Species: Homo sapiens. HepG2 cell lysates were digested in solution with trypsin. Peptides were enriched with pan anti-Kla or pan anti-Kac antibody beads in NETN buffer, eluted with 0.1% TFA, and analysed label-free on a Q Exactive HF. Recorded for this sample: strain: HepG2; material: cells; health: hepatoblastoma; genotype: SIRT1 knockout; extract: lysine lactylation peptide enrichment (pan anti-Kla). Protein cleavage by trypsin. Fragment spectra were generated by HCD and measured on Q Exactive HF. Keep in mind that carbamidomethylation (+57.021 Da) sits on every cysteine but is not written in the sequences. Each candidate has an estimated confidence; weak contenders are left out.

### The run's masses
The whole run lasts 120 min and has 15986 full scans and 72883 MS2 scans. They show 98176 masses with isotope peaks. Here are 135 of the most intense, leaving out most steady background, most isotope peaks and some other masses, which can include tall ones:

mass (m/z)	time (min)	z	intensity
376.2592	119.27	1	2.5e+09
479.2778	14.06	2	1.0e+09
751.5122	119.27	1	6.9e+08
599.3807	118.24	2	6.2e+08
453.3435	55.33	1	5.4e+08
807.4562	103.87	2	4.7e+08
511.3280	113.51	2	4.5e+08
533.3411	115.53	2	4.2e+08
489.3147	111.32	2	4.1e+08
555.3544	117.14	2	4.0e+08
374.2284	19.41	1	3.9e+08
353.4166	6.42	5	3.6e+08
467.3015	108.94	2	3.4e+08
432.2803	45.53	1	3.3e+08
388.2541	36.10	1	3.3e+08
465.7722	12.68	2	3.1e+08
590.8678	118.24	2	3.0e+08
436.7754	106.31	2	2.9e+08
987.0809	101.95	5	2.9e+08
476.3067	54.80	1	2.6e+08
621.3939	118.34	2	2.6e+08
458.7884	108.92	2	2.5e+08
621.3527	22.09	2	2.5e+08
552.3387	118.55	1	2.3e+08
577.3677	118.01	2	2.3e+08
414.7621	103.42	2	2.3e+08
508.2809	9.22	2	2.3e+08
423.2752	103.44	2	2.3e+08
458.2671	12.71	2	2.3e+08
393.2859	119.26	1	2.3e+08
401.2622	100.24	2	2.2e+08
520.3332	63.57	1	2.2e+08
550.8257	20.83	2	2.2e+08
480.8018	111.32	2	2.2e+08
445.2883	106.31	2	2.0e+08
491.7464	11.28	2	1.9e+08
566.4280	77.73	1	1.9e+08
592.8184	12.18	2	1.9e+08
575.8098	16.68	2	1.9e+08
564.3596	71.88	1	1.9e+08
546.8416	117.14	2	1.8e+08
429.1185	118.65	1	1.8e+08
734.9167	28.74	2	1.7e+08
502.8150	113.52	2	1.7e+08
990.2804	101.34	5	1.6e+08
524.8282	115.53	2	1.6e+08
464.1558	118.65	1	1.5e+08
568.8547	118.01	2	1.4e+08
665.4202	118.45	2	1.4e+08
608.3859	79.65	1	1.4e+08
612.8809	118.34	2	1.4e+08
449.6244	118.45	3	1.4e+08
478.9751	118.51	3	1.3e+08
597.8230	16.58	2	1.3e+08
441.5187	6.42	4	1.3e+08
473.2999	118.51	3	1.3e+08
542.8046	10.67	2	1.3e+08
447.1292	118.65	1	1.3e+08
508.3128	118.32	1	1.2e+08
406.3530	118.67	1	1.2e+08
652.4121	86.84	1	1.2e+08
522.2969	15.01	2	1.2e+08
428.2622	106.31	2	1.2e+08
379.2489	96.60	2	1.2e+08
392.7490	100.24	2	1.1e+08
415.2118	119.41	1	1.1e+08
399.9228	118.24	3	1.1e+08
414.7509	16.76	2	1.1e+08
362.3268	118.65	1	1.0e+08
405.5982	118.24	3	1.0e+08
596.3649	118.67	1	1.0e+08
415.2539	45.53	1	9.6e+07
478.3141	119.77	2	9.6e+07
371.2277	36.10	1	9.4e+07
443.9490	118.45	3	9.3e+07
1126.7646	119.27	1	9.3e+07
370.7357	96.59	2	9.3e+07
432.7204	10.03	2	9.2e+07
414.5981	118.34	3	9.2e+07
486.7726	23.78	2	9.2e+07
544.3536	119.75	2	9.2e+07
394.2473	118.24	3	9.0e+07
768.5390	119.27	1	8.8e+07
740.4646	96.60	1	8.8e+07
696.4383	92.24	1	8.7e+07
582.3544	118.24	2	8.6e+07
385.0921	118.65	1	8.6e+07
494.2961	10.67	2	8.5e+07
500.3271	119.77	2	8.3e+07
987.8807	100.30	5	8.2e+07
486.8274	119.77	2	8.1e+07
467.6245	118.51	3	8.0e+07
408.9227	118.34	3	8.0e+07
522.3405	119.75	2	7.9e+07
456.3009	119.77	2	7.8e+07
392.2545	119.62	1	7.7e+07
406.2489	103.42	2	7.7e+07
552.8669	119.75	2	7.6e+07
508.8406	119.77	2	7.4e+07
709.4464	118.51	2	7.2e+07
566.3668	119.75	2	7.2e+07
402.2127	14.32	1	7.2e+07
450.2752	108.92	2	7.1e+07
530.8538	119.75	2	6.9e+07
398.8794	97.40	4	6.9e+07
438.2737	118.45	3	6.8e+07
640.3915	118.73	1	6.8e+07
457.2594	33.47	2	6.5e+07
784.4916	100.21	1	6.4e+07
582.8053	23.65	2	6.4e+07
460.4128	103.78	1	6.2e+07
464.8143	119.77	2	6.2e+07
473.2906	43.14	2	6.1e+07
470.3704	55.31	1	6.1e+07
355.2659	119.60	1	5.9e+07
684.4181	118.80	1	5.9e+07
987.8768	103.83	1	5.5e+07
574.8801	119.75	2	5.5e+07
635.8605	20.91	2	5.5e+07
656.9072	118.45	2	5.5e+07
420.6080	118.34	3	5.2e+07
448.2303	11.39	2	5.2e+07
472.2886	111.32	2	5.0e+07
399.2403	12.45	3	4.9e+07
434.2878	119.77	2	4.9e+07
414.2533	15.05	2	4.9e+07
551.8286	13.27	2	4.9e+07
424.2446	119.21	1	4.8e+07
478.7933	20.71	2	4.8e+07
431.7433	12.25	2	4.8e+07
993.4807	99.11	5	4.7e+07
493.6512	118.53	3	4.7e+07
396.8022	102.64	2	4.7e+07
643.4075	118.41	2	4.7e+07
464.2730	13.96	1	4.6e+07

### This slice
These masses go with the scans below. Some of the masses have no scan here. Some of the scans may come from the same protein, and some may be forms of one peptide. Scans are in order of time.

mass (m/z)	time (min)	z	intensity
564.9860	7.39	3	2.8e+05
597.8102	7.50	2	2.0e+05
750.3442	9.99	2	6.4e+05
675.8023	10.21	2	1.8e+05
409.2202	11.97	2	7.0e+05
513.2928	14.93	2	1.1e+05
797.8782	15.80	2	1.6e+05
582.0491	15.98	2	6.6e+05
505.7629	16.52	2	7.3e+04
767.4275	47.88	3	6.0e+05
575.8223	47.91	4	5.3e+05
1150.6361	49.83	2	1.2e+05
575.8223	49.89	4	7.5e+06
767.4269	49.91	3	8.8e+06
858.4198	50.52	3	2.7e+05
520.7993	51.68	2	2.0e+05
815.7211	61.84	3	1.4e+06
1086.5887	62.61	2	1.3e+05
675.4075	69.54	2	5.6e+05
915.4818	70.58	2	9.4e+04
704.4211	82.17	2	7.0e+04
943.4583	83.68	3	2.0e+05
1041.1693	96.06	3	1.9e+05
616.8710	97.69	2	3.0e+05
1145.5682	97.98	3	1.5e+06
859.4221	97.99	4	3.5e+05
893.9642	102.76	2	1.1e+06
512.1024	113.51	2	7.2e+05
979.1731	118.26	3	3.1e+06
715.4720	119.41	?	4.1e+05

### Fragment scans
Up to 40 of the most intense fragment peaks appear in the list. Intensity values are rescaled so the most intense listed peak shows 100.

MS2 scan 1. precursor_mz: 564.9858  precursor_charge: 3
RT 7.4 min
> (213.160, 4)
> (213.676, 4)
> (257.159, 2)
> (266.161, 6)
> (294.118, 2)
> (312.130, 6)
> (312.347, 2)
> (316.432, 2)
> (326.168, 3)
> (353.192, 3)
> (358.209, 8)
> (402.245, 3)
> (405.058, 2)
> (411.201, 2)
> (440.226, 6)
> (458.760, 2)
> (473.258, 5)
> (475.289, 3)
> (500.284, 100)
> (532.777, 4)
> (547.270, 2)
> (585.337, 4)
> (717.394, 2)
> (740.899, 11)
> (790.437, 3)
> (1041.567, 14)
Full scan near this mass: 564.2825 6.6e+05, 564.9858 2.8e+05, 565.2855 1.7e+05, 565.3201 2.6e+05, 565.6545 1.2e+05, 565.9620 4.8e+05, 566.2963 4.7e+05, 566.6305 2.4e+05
Top candidate: LVSSHKPVQNQK[+72.0211]QK
Conf.: 40%
Annotation: {"213.160": "b2", "294.118": "internal SSH-H2O", "312.130": "internal SSH", "353.192": "internal SHK", "411.201": "internal VSSH", "440.226": "internal SSHK", "475.289": "y3", "585.337": "y9++", "717.394": "y5", "740.899": "y12++", "790.437": "y13++", "1041.567": "y8"}

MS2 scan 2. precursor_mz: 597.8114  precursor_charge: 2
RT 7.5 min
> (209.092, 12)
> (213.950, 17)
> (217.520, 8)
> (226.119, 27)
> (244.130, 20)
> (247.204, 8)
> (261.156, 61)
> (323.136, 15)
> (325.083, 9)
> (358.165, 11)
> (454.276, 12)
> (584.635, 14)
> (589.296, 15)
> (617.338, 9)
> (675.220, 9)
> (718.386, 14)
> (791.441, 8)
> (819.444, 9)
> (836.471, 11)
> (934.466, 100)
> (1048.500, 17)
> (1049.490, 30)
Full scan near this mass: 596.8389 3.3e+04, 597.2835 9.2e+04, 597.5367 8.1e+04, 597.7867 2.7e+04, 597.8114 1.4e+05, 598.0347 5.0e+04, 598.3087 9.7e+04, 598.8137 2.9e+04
Top candidate: RPK[+72.0211]YTTDNK
Conf.: 90%
Annotation: {"244.130": "y2-NH3", "261.156": "y2", "454.276": "b3", "589.296": "parent-NH3++", "617.338": "b4", "718.386": "b5", "791.441": "a6", "819.444": "b6", "934.466": "b7", "1048.500": "b8"}

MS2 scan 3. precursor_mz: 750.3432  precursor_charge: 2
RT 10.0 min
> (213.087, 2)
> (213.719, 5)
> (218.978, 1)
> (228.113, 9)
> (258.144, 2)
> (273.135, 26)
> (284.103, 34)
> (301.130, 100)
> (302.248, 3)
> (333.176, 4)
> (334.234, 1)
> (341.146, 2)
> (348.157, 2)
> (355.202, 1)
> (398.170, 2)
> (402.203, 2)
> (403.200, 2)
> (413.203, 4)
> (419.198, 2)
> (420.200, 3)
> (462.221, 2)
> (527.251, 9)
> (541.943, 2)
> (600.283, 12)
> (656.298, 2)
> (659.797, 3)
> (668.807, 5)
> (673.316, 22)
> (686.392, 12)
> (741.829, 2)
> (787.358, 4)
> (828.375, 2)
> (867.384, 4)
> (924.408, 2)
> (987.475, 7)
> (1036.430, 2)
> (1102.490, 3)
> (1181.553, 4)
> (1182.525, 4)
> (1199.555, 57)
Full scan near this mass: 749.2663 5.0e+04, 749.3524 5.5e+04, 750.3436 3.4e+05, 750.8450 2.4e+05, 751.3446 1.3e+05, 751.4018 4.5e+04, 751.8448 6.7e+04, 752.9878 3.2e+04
Top candidate: YHPDK[+72.0211]NPNEGEK
Conf.: 75%
Annotation: {"213.087": "internal PD", "258.144": "y2-H2O", "273.135": "a2", "301.130": "b2", "333.176": "y3", "341.146": "internal PNE", "398.170": "internal PNEG", "413.203": "internal PDK[+72.0211]", "462.221": "y4", "600.283": "y10++", "668.807": "y11++", "673.316": "y6", "741.829": "parent-NH3++", "787.358": "y7", "987.475": "y8", "1102.490": "y9", "1181.553": "y10-H2O", "1182.525": "y10-NH3", "1199.555": "y10"}

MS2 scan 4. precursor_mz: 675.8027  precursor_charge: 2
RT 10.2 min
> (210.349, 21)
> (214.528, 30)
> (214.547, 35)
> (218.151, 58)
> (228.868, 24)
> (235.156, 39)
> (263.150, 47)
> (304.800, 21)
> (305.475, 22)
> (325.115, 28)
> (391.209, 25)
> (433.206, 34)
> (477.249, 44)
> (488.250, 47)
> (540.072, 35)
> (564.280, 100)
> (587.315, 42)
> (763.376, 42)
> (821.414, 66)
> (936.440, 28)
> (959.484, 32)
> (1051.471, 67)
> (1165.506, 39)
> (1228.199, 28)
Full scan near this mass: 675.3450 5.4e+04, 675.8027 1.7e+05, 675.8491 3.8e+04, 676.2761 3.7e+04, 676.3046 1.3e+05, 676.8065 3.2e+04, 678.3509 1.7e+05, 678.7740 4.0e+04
Top candidate: NANDDGK[+72.0211]SCVAK
Conf.: 90%
Annotation: {"218.151": "y2", "477.249": "y4", "564.280": "y5", "821.414": "y7", "936.440": "y8", "1051.471": "y9", "1165.506": "y10"}

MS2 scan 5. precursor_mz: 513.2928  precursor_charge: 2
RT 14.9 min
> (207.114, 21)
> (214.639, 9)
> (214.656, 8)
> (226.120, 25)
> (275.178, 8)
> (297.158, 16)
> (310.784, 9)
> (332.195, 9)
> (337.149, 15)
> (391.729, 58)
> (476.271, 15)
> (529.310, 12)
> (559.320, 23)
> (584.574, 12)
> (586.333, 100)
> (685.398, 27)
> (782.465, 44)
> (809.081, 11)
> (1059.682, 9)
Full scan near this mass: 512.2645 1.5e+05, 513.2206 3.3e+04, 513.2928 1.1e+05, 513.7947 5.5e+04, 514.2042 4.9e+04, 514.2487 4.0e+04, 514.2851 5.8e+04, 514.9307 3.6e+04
Top candidate: ATAPVGGPK[+72.0211]R
Conf.: 35%
Annotation: {"226.120": "b3-H2O", "391.729": "y7++", "529.310": "y4", "586.333": "y5", "685.398": "y6", "782.465": "y7"}

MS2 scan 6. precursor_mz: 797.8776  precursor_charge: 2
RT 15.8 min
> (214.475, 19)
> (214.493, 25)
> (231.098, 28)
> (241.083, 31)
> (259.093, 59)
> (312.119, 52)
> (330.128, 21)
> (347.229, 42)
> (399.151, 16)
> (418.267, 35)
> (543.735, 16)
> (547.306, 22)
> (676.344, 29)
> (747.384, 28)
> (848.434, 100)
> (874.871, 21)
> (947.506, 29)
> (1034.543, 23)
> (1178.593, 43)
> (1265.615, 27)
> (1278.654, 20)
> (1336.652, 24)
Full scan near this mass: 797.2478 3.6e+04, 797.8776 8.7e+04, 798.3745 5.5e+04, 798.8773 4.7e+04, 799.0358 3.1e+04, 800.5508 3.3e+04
Top candidate: EEASGSSVTAEEAK[+72.0211]K
Conf.: 70%
Next best: EEASGSSVTAEEAKK[+72.0211], 5%
Localization is not certain.
Annotation (first sequence): {"231.098": "a2", "241.083": "b2-H2O", "259.093": "b2", "312.119": "b3-H2O", "330.128": "b3", "347.229": "y2", "399.151": "b4-H2O", "418.267": "y3", "547.306": "y4", "676.344": "y5", "747.384": "y6", "848.434": "y7", "947.506": "y8", "1034.543": "y9", "1178.593": "y11", "1265.615": "y12", "1336.652": "y13"}

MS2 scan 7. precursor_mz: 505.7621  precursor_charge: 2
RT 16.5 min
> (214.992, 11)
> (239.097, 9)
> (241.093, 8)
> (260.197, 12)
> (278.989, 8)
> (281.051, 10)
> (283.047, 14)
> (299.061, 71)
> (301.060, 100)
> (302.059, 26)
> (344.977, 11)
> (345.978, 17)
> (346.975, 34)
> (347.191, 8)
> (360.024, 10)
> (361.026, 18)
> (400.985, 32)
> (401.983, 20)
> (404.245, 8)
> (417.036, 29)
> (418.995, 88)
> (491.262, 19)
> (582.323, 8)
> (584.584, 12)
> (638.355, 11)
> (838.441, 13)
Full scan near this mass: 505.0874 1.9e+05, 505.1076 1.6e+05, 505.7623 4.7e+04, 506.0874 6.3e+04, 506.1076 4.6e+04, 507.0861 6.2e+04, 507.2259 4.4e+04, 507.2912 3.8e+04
Top candidate: TAAESFK[+72.0211]GK
Conf.: 35%
Annotation: {"404.245": "y3", "638.355": "y5", "838.441": "y7"}

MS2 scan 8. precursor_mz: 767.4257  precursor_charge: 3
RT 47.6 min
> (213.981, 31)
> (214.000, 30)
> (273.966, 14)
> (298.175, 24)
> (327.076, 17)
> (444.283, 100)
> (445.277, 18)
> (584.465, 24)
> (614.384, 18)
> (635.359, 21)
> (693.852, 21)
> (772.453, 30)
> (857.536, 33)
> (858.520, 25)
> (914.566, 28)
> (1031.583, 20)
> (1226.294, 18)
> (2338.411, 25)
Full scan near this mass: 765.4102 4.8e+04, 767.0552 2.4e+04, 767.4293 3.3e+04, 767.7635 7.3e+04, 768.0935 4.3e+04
Top candidate: KPRPPPALGPEETSASAGLPK[+72.0211]K
Conf.: 40%
Annotation: {"298.175": "internal PK[+72.0211]", "444.283": "y3", "614.384": "y5", "635.359": "b12++", "693.852": "y13++", "772.453": "y7", "857.536": "b8", "914.566": "b9", "1031.583": "y10"}

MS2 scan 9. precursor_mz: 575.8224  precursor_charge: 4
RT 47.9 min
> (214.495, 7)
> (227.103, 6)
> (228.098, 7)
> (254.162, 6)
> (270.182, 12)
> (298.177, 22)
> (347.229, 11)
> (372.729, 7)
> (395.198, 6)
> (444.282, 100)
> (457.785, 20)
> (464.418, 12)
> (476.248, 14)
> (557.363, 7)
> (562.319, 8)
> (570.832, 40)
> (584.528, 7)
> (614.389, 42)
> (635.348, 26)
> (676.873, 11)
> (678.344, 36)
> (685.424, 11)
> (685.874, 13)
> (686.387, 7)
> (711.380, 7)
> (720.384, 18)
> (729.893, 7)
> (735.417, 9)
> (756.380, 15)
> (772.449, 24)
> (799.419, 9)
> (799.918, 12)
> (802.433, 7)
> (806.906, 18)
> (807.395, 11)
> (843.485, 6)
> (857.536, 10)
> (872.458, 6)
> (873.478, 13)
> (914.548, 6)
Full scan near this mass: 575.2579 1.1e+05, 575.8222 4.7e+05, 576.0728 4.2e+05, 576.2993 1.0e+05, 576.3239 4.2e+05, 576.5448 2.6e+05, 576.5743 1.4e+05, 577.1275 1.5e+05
Top candidate: KPRPPPALGPEETSASAGLPK[+72.0211]K
Conf.: 75%
Annotation: {"227.103": "internal PE", "254.162": "internal PR", "270.182": "internal PK[+72.0211]-CO", "298.177": "internal PK[+72.0211]", "347.229": "y2", "372.729": "b7++", "444.282": "y3", "457.785": "b9++", "557.363": "y4", "562.319": "b11-NH3++", "570.832": "b11++", "614.389": "y5", "635.348": "b12++", "676.873": "b13-H2O++", "685.424": "y6", "685.874": "b13++", "720.384": "b14-H2O++", "772.449": "y7", "799.419": "b16-H2O++", "799.918": "b16-NH3++", "843.485": "y8", "857.536": "b8", "872.458": "b18++", "914.548": "b9"}

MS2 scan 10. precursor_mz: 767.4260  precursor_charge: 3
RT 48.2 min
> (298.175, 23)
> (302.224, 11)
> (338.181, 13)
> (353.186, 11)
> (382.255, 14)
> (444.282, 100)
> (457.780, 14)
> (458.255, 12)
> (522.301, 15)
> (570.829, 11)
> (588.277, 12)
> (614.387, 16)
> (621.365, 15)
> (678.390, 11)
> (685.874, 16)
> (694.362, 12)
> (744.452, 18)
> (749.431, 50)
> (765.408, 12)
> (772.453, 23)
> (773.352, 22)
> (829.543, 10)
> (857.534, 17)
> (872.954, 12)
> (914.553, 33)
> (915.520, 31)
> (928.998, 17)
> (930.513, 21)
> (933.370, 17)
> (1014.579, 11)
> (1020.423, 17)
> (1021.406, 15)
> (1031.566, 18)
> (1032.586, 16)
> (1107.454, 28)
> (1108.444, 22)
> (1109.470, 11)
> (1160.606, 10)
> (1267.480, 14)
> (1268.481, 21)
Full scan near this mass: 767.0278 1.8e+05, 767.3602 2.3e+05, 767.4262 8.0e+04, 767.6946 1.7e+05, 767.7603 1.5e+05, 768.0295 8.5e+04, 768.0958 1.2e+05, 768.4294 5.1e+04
Top candidate: KPRPPPALGPEETSASAGLPK[+72.0211]K
Conf.: 40%
Annotation: {"298.175": "internal PK[+72.0211]", "382.255": "b3", "444.282": "y3", "457.780": "b9++", "570.829": "b11++", "614.387": "y5", "685.874": "b13++", "744.452": "b7", "772.453": "y7", "829.543": "a8", "857.534": "b8", "914.553": "b9", "928.998": "b19++", "930.513": "y9", "1031.566": "y10", "1160.606": "y11"}

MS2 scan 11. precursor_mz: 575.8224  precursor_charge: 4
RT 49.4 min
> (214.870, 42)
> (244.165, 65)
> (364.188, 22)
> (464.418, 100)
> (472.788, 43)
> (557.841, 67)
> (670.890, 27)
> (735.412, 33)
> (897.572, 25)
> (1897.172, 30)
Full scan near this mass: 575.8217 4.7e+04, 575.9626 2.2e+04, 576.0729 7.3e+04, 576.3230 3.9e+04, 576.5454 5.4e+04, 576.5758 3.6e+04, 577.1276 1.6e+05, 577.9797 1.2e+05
Top candidate: K[+72.0211]KPRPPPALGPEETSASAGLPK
Conf.: 25%
Next best: KK[+72.0211]PRPPPALGPEETSASAGLPK, 15%
Localization is not certain.
Annotation (first sequence): {"244.165": "y2", "472.788": "b8++", "557.841": "b10++", "670.890": "b12++", "735.412": "b13++"}

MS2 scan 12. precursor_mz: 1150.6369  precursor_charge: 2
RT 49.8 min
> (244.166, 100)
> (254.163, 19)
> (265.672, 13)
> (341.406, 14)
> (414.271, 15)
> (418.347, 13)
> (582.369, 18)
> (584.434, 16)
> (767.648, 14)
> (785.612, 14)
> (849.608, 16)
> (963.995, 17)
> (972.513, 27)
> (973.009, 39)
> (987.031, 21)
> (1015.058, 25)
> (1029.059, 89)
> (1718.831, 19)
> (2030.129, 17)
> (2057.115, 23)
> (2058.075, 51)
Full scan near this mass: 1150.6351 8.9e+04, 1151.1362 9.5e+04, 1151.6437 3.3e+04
Top candidate: K[+72.0211]KPRPPPALGPEETSASAGLPK
Conf.: 20%
Next best: KK[+72.0211]PRPPPALGPEETSASAGLPK, 15%
Localization is not certain.
Annotation (first sequence): {"244.166": "y2", "254.163": "internal PR", "414.271": "y4", "582.369": "b4", "963.995": "b19-NH3++", "972.513": "b19++", "973.009": "b19++ 13C", "1029.059": "b20++", "2057.115": "b20"}

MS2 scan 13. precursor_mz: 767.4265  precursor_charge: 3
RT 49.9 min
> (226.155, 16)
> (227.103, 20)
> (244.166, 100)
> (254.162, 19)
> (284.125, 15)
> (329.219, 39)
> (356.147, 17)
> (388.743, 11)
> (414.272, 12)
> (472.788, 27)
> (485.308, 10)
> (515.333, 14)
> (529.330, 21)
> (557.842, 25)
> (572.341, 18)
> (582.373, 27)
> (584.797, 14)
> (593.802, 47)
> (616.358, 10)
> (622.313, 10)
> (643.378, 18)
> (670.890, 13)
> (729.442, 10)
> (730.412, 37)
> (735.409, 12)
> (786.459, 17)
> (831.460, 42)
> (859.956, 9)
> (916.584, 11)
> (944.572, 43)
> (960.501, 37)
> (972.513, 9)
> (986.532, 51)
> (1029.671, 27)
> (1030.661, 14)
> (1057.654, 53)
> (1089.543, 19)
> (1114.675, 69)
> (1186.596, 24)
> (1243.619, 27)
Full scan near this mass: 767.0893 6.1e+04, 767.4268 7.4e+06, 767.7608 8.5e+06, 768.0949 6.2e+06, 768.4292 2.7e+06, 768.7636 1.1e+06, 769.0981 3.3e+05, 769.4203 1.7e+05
Top candidate: KK[+72.0211]PRPPPALGPEETSASAGLPK
Conf.: 55%
Next best: K[+72.0211]KPRPPPALGPEETSASAGLPK, 20%
Localization is not certain.
Annotation (first sequence): {"226.155": "y2-H2O", "227.103": "internal PE", "244.166": "y2", "254.162": "internal PR", "284.125": "internal GPE", "329.219": "b2", "356.147": "internal PEE", "388.743": "b6++", "414.272": "y4", "472.788": "b8++", "485.308": "y5", "529.330": "b9++", "557.842": "b10++", "572.341": "y6", "582.373": "b4", "584.797": "y12-H2O++", "593.802": "y12++", "616.358": "internal PRPPPA", "622.313": "y13++", "643.378": "y7", "670.890": "b12++", "730.412": "y8", "735.409": "b13++", "831.460": "y9", "859.956": "y18++", "944.572": "b8", "960.501": "y10", "972.513": "b19++", "986.532": "y20++", "1057.654": "b9", "1089.543": "y11", "1114.675": "b10", "1186.596": "y12", "1243.619": "y13"}

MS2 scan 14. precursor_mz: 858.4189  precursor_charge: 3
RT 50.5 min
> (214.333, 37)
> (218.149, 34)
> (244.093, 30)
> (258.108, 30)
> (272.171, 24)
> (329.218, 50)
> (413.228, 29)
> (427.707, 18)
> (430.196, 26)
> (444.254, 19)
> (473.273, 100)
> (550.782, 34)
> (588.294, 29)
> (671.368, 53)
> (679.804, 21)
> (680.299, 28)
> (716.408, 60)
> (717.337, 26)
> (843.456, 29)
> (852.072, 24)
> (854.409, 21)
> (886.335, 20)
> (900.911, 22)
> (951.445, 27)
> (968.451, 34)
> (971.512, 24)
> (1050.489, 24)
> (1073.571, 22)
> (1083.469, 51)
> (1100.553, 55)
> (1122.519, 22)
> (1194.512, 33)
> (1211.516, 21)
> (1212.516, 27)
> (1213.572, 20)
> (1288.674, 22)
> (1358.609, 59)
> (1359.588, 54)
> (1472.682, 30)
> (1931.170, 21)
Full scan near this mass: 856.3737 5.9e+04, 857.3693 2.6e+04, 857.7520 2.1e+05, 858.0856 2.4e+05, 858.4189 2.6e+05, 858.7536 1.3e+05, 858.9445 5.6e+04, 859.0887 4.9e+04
Top candidate: KK[+72.0211]DQVTAQEIFQDNHEDGPTAK as its M+2 isotope
Conf.: 55%
Next best: K[+72.0211]KDQVTAQEIFQDNHEDGPTAK as its M+2 isotope, 15%
Localization is not certain.
Annotation (first sequence): {"218.149": "y2", "244.093": "internal DQ", "258.108": "internal QE", "329.218": "b2", "413.228": "b7-H2O++", "427.707": "y8++", "430.196": "internal TAQE", "444.254": "b3", "473.273": "y5", "550.782": "b9++", "588.294": "y6", "671.368": "b5", "679.804": "y12++", "717.337": "y7", "843.456": "b7", "852.072": "parent-NH3+++", "854.409": "y8", "968.451": "y9", "971.512": "b8", "1083.469": "y10", "1100.553": "b9", "1194.512": "y11-NH3", "1211.516": "y11", "1212.516": "y11 13C", "1213.572": "y21-NH3++", "1358.609": "y12"}

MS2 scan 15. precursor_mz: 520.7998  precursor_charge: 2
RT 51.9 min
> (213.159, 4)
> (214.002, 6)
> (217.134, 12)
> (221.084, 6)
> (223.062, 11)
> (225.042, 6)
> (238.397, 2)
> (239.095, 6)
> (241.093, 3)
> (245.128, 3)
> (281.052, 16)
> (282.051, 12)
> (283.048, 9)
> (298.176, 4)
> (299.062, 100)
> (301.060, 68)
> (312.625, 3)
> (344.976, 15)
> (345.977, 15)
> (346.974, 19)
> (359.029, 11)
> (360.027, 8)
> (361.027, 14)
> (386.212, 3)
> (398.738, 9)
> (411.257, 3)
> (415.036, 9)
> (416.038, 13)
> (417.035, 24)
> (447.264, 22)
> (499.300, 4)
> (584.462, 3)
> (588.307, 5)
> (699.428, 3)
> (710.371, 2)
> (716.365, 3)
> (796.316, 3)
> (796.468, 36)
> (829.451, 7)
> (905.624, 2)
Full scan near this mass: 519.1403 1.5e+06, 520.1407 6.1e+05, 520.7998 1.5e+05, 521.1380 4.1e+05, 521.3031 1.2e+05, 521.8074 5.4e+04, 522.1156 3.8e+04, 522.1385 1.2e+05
Top candidate: FPPK[+72.0211]IPNR
Conf.: 90%
Annotation: {"217.134": "a2", "245.128": "b2", "386.212": "y3", "398.738": "y6++", "447.264": "y7++", "499.300": "y4", "796.468": "y6"}

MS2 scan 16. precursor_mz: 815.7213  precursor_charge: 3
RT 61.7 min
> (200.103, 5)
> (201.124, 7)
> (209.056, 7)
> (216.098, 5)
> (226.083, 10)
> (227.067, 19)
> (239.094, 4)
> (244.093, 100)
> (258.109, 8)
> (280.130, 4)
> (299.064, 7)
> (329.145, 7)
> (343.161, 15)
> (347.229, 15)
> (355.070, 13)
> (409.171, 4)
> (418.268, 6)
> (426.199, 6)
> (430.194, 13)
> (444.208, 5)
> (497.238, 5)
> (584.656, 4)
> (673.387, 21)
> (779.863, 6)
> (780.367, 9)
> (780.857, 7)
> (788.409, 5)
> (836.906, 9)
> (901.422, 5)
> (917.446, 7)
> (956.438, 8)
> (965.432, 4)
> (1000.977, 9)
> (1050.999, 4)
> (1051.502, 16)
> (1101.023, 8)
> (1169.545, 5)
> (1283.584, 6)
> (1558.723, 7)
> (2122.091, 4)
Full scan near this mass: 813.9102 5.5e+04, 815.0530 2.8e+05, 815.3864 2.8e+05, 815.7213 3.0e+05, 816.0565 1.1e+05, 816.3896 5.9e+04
Top candidate: DQVTAQEIFQDNHEDGPTAK[+72.0211]K as its M+2 isotope
Conf.: 65%
Next best: DQVTAQ[+0.9840]EIFQDNHEDGPTAK[+72.0211]K as its M+1 isotope, 5%
A deamidated peptide is hard to tell from a heavier isotope of the unmodified one.
Annotation (first sequence): {"200.103": "internal AQ", "201.124": "y3-NH3++", "216.098": "a2", "226.083": "b2-H2O", "227.067": "b2-NH3", "244.093": "b2", "258.109": "internal QE", "329.145": "internal AQE", "343.161": "b3", "347.229": "y2", "418.268": "y3", "426.199": "b4-H2O", "430.194": "internal TAQE", "444.208": "b4", "497.238": "b5-H2O", "673.387": "y6", "779.863": "y13++", "780.367": "y13++ 13C", "788.409": "y7", "917.446": "y8", "956.438": "y16-NH3++", "1050.999": "y18++", "1051.502": "y18++ 13C", "1283.584": "y11", "1558.723": "y13"}

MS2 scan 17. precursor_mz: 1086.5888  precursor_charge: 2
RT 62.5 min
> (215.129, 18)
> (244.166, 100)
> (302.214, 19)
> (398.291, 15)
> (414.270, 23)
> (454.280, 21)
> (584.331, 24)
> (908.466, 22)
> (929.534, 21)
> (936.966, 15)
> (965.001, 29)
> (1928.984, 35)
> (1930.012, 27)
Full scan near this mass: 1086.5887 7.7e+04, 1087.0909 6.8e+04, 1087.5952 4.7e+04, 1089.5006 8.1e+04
Top candidate: not identified

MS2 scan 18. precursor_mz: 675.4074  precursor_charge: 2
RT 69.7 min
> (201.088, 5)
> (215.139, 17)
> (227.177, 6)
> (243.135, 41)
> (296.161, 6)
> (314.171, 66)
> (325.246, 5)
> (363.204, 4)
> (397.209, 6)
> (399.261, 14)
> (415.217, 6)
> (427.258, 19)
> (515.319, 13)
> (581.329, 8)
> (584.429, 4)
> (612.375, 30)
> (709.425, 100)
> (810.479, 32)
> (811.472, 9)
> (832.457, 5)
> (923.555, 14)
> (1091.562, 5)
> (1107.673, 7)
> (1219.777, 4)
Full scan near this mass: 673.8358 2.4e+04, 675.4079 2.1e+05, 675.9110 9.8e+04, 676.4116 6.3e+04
Top candidate: LEAIITPPPAK[+72.0211]K
Conf.: 70%
Annotation: {"201.088": "internal EA", "215.139": "a2", "227.177": "internal II", "243.135": "b2", "296.161": "b3-H2O", "314.171": "b3", "363.204": "internal PPPA", "399.261": "a4", "427.258": "b4", "515.319": "y4", "612.375": "y5", "709.425": "y6", "810.479": "y7", "923.555": "y8", "1107.673": "y10"}

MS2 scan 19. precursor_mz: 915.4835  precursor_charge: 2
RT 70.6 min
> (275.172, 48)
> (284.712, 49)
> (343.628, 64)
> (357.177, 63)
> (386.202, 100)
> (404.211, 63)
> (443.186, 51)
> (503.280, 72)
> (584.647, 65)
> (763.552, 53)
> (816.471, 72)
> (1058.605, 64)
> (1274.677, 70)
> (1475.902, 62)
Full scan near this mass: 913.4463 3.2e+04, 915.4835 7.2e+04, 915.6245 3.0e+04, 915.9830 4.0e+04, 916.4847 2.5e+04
Top candidate: LNEQASEEILK[+72.0211]VEQK
Conf.: 75%
Annotation: {"275.172": "y2", "357.177": "b3", "386.202": "y3-H2O", "404.211": "y3", "443.186": "internal NEQA", "503.280": "y4", "816.471": "y6", "1058.605": "y8", "1274.677": "y10"}

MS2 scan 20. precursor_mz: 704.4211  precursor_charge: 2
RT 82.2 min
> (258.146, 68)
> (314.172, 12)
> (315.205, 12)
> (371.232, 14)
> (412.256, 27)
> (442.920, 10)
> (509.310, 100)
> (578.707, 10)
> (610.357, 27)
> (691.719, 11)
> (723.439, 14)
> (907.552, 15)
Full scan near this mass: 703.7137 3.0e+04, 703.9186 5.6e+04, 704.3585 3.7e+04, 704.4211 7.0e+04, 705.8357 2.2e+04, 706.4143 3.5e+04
Top candidate: GK[+72.0211]LEAIITPPPAK as its M+1 isotope
Conf.: 90%
Annotation: {"258.146": "b2", "314.172": "internal LEA", "315.205": "y3", "371.232": "b3", "412.256": "y4", "509.310": "y5", "610.357": "y6", "723.439": "y7", "907.552": "y9"}

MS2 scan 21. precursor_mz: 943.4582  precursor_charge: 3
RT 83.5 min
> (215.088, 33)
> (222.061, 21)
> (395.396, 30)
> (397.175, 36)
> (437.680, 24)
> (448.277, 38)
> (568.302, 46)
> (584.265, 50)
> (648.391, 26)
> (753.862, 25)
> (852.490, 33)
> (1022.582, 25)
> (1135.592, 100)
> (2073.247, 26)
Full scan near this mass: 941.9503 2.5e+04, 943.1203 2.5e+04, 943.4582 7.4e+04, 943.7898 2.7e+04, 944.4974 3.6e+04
Top candidate: QGEVSK[+72.0211]AASADSTTEGTPADGFTVLSTK as its M+1 isotope
Conf.: 40%
Annotation: {"397.175": "b4-NH3", "448.277": "y4", "568.302": "y11++", "648.391": "y6", "753.862": "y15-NH3++", "852.490": "y8", "1135.592": "y11"}

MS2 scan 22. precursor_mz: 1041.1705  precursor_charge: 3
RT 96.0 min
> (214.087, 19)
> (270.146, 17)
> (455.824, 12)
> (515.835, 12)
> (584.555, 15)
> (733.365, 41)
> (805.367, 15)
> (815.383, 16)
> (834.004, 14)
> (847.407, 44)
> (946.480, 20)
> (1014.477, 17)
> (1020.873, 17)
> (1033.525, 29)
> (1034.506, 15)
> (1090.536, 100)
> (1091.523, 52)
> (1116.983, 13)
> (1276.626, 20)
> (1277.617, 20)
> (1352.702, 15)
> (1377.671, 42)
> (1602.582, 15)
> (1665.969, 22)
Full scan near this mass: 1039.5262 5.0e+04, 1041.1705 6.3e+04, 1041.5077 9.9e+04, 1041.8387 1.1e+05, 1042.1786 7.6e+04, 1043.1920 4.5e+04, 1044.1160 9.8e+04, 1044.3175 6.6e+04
Top candidate: TEQGGAHFSVSSLAEGSVTSVGSVNPAENFR
Conf.: 90%
Annotation: {"733.365": "y6", "847.407": "y7", "946.480": "y8", "1014.477": "b10", "1033.525": "y9", "1090.536": "y10", "1276.626": "y12", "1377.671": "y13"}

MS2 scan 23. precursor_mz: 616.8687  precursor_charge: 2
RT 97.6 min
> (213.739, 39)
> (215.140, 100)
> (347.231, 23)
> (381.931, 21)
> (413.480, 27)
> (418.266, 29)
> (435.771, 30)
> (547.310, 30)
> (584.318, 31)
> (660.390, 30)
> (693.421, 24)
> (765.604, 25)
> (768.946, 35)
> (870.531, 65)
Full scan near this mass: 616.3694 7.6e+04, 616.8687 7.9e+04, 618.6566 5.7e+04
Top candidate: TLFPLIEAK[+72.0211]K as its M+1 isotope
Conf.: 70%
Annotation: {"215.140": "b2", "347.231": "y2", "418.266": "y3", "435.771": "y7++", "547.310": "y4", "660.390": "y5", "870.531": "y7"}

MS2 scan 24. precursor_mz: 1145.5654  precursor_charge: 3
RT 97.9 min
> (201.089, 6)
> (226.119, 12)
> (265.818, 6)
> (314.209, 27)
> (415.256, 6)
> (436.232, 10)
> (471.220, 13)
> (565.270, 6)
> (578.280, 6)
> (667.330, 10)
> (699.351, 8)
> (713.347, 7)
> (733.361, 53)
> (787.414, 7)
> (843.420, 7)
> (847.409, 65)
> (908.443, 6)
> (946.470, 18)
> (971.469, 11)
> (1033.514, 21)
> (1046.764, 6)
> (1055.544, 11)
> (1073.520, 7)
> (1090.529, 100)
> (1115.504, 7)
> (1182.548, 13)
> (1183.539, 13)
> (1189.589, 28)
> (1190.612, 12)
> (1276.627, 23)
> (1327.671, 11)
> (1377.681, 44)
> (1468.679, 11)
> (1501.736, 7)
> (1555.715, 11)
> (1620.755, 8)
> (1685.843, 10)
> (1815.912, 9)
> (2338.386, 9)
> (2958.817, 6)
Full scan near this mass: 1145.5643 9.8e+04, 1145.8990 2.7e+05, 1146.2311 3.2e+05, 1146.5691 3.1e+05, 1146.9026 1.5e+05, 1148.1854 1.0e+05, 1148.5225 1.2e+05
Top candidate: LK[+72.0211]TEQGGAHFSVSSLAEGSVTSVGSVNPAENFR
Conf.: 40%
Annotation: {"201.089": "internal AE", "314.209": "b2", "415.256": "b3", "436.232": "y3", "565.270": "y4", "699.351": "b13-NH3++", "733.361": "y6", "843.420": "b16++", "847.409": "y7", "946.470": "y8", "971.469": "b19-NH3++", "1033.514": "y9", "1073.520": "y10-NH3", "1090.529": "y10", "1189.589": "y11", "1276.627": "y12", "1327.671": "b12", "1377.681": "y13", "1501.736": "b14", "1685.843": "b16"}

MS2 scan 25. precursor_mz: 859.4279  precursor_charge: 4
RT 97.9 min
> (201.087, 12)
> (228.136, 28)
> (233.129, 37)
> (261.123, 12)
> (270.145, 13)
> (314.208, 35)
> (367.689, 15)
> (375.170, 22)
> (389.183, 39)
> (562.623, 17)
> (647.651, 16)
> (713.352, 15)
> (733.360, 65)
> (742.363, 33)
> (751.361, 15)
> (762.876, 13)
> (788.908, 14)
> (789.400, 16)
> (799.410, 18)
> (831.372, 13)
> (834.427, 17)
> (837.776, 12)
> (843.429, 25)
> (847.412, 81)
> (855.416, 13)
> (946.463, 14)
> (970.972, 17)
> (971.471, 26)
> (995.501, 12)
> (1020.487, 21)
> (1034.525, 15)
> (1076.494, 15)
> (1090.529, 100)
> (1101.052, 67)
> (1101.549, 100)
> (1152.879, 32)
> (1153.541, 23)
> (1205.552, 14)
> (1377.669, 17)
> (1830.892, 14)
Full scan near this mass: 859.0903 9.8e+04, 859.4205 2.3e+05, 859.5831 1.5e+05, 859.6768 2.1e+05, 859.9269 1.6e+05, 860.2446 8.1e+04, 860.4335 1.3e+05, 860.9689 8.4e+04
Top candidate: LK[+72.0211]TEQGGAHFSVSSLAEGSVTSVGSVNPAENFR
Conf.: 40%
Annotation: {"201.087": "internal AE", "314.208": "b2", "562.623": "b16+++", "733.360": "y6", "742.363": "b14-H2O++", "751.361": "b14++", "799.410": "b15-NH3++", "834.427": "b16-H2O++", "843.429": "b16++", "847.412": "y7", "946.463": "y8", "970.972": "b19-H2O++", "971.471": "b19-NH3++", "1020.487": "b20-H2O++", "1090.529": "y10", "1377.669": "y13"}

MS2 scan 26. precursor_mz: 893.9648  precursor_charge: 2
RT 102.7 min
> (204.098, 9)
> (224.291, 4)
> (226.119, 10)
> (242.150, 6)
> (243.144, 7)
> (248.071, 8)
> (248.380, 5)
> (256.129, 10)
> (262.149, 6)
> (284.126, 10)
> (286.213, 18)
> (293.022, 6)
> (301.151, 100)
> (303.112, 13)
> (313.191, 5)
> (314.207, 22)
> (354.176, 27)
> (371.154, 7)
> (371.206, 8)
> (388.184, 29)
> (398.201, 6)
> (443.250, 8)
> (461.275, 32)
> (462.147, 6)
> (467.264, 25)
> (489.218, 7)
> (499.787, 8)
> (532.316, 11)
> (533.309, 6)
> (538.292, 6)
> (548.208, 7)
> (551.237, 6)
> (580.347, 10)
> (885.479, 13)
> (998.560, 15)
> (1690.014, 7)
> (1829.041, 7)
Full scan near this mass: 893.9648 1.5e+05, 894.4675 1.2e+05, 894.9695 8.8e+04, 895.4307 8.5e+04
Top candidate: K[+72.0211]LFAPQQILQCSPAN
Conf.: 75%
Annotation: {"204.098": "y2", "226.119": "internal PQ", "242.150": "internal QI", "248.071": "internal CS", "256.129": "internal SPA", "284.126": "y3-NH3", "286.213": "a2", "301.151": "y3", "314.207": "b2", "354.176": "internal PQQ", "371.154": "y4-NH3", "388.184": "y4", "443.250": "b7++", "461.275": "b3", "467.264": "internal PQQI", "499.787": "b8++", "532.316": "b4", "548.208": "y5", "580.347": "internal PQQIL", "885.479": "b7", "998.560": "b8"}

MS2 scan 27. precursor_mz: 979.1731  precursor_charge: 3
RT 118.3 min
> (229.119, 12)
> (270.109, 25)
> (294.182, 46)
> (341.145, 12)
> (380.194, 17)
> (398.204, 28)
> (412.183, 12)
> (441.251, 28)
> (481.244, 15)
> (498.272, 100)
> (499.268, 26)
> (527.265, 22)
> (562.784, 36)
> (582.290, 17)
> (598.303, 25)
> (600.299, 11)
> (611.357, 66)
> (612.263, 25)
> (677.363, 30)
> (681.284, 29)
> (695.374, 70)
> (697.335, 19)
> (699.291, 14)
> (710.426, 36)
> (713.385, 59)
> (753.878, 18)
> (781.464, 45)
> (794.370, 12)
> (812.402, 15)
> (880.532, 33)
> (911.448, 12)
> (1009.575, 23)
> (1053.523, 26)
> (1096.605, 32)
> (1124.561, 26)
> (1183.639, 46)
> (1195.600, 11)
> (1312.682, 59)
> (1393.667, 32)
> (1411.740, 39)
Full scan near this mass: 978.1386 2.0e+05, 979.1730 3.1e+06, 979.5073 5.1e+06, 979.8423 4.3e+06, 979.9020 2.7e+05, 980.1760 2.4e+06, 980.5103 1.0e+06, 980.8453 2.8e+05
Top candidate: TGPAATTLPDGAAAESLVESSEVAVIGFFK
Conf.: 99%
Annotation: {"229.119": "internal VE", "270.109": "internal PDG", "294.182": "y2", "341.145": "internal PDGA", "380.194": "b5-H2O", "398.204": "b5", "412.183": "internal PDGAA", "441.251": "y3", "481.244": "b6-H2O", "498.272": "y4", "582.290": "b7-H2O", "600.299": "b7", "611.357": "y5", "695.374": "b8-H2O", "710.426": "y6", "713.385": "b8", "781.464": "y7", "880.532": "y8", "1009.575": "y9", "1053.523": "b12", "1096.605": "y10", "1124.561": "b13", "1183.639": "y11", "1195.600": "b14", "1312.682": "y12", "1393.667": "b16-H2O", "1411.740": "y13"}

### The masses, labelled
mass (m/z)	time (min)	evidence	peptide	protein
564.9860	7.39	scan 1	LVSSHKPVQNQK[+72.0211]QK (only a guess)	AURKA, if the peptide is right
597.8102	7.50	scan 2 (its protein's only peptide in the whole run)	RPK[+72.0211]YTTDNK	POLR3C (rests on one peptide)
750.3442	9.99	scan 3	YHPDK[+72.0211]NPNEGEK (uncertain)	DNAJA1, if the peptide is right
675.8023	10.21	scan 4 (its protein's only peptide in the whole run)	NANDDGK[+72.0211]SCVAK	DDX59 (rests on one peptide)
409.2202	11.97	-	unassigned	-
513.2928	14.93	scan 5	ATAPVGGPK[+72.0211]R (only a guess)	AURKA, if the peptide is right
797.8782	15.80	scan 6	EEASGSSVTAEEAK[+72.0211]K (uncertain)	XRCC5, if the peptide is right
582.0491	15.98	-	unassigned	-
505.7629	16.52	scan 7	TAAESFK[+72.0211]GK (only a guess)	P4HB, if the peptide is right
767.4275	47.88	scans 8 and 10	KPRPPPALGPEETSASAGLPK[+72.0211]K (only a guess)	SET, if the peptide is right
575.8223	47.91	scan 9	KPRPPPALGPEETSASAGLPK[+72.0211]K (uncertain)	SET, if the peptide is right
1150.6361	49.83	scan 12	K[+72.0211]KPRPPPALGPEETSASAGLPK (only a guess)	SET, if the peptide is right
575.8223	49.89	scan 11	K[+72.0211]KPRPPPALGPEETSASAGLPK (only a guess)	SET, if the peptide is right
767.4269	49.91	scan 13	KK[+72.0211]PRPPPALGPEETSASAGLPK (uncertain)	SET, if the peptide is right
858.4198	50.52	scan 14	KK[+72.0211]DQVTAQEIFQDNHEDGPTAK as its M+2 isotope (uncertain)	XRCC5, if the peptide is right
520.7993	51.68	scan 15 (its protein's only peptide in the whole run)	FPPK[+72.0211]IPNR	CDC27 (rests on one peptide)
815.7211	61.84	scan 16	DQVTAQEIFQDNHEDGPTAK[+72.0211]K as its M+2 isotope (uncertain)	XRCC5, if the peptide is right
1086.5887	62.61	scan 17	unassigned	-
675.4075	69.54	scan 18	LEAIITPPPAK[+72.0211]K (uncertain)	MACROH2A1, if the peptide is right
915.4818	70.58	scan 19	LNEQASEEILK[+72.0211]VEQK (uncertain)	SET, if the peptide is right
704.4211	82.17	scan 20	GK[+72.0211]LEAIITPPPAK as its M+1 isotope	MACROH2A1
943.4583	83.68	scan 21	QGEVSK[+72.0211]AASADSTTEGTPADGFTVLSTK as its M+1 isotope (only a guess)	MACROH2A1, if the peptide is right
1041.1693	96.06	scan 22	TEQGGAHFSVSSLAEGSVTSVGSVNPAENFR	XRCC5
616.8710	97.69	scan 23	TLFPLIEAK[+72.0211]K as its M+1 isotope (uncertain)	XRCC5, if the peptide is right
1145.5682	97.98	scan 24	LK[+72.0211]TEQGGAHFSVSSLAEGSVTSVGSVNPAENFR (only a guess)	XRCC5, if the peptide is right
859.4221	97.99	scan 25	LK[+72.0211]TEQGGAHFSVSSLAEGSVTSVGSVNPAENFR (only a guess)	XRCC5, if the peptide is right
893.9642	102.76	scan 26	K[+72.0211]LFAPQQILQCSPAN (uncertain)	TK1, if the peptide is right
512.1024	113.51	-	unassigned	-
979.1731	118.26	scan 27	TGPAATTLPDGAAAESLVESSEVAVIGFFK	P4HB
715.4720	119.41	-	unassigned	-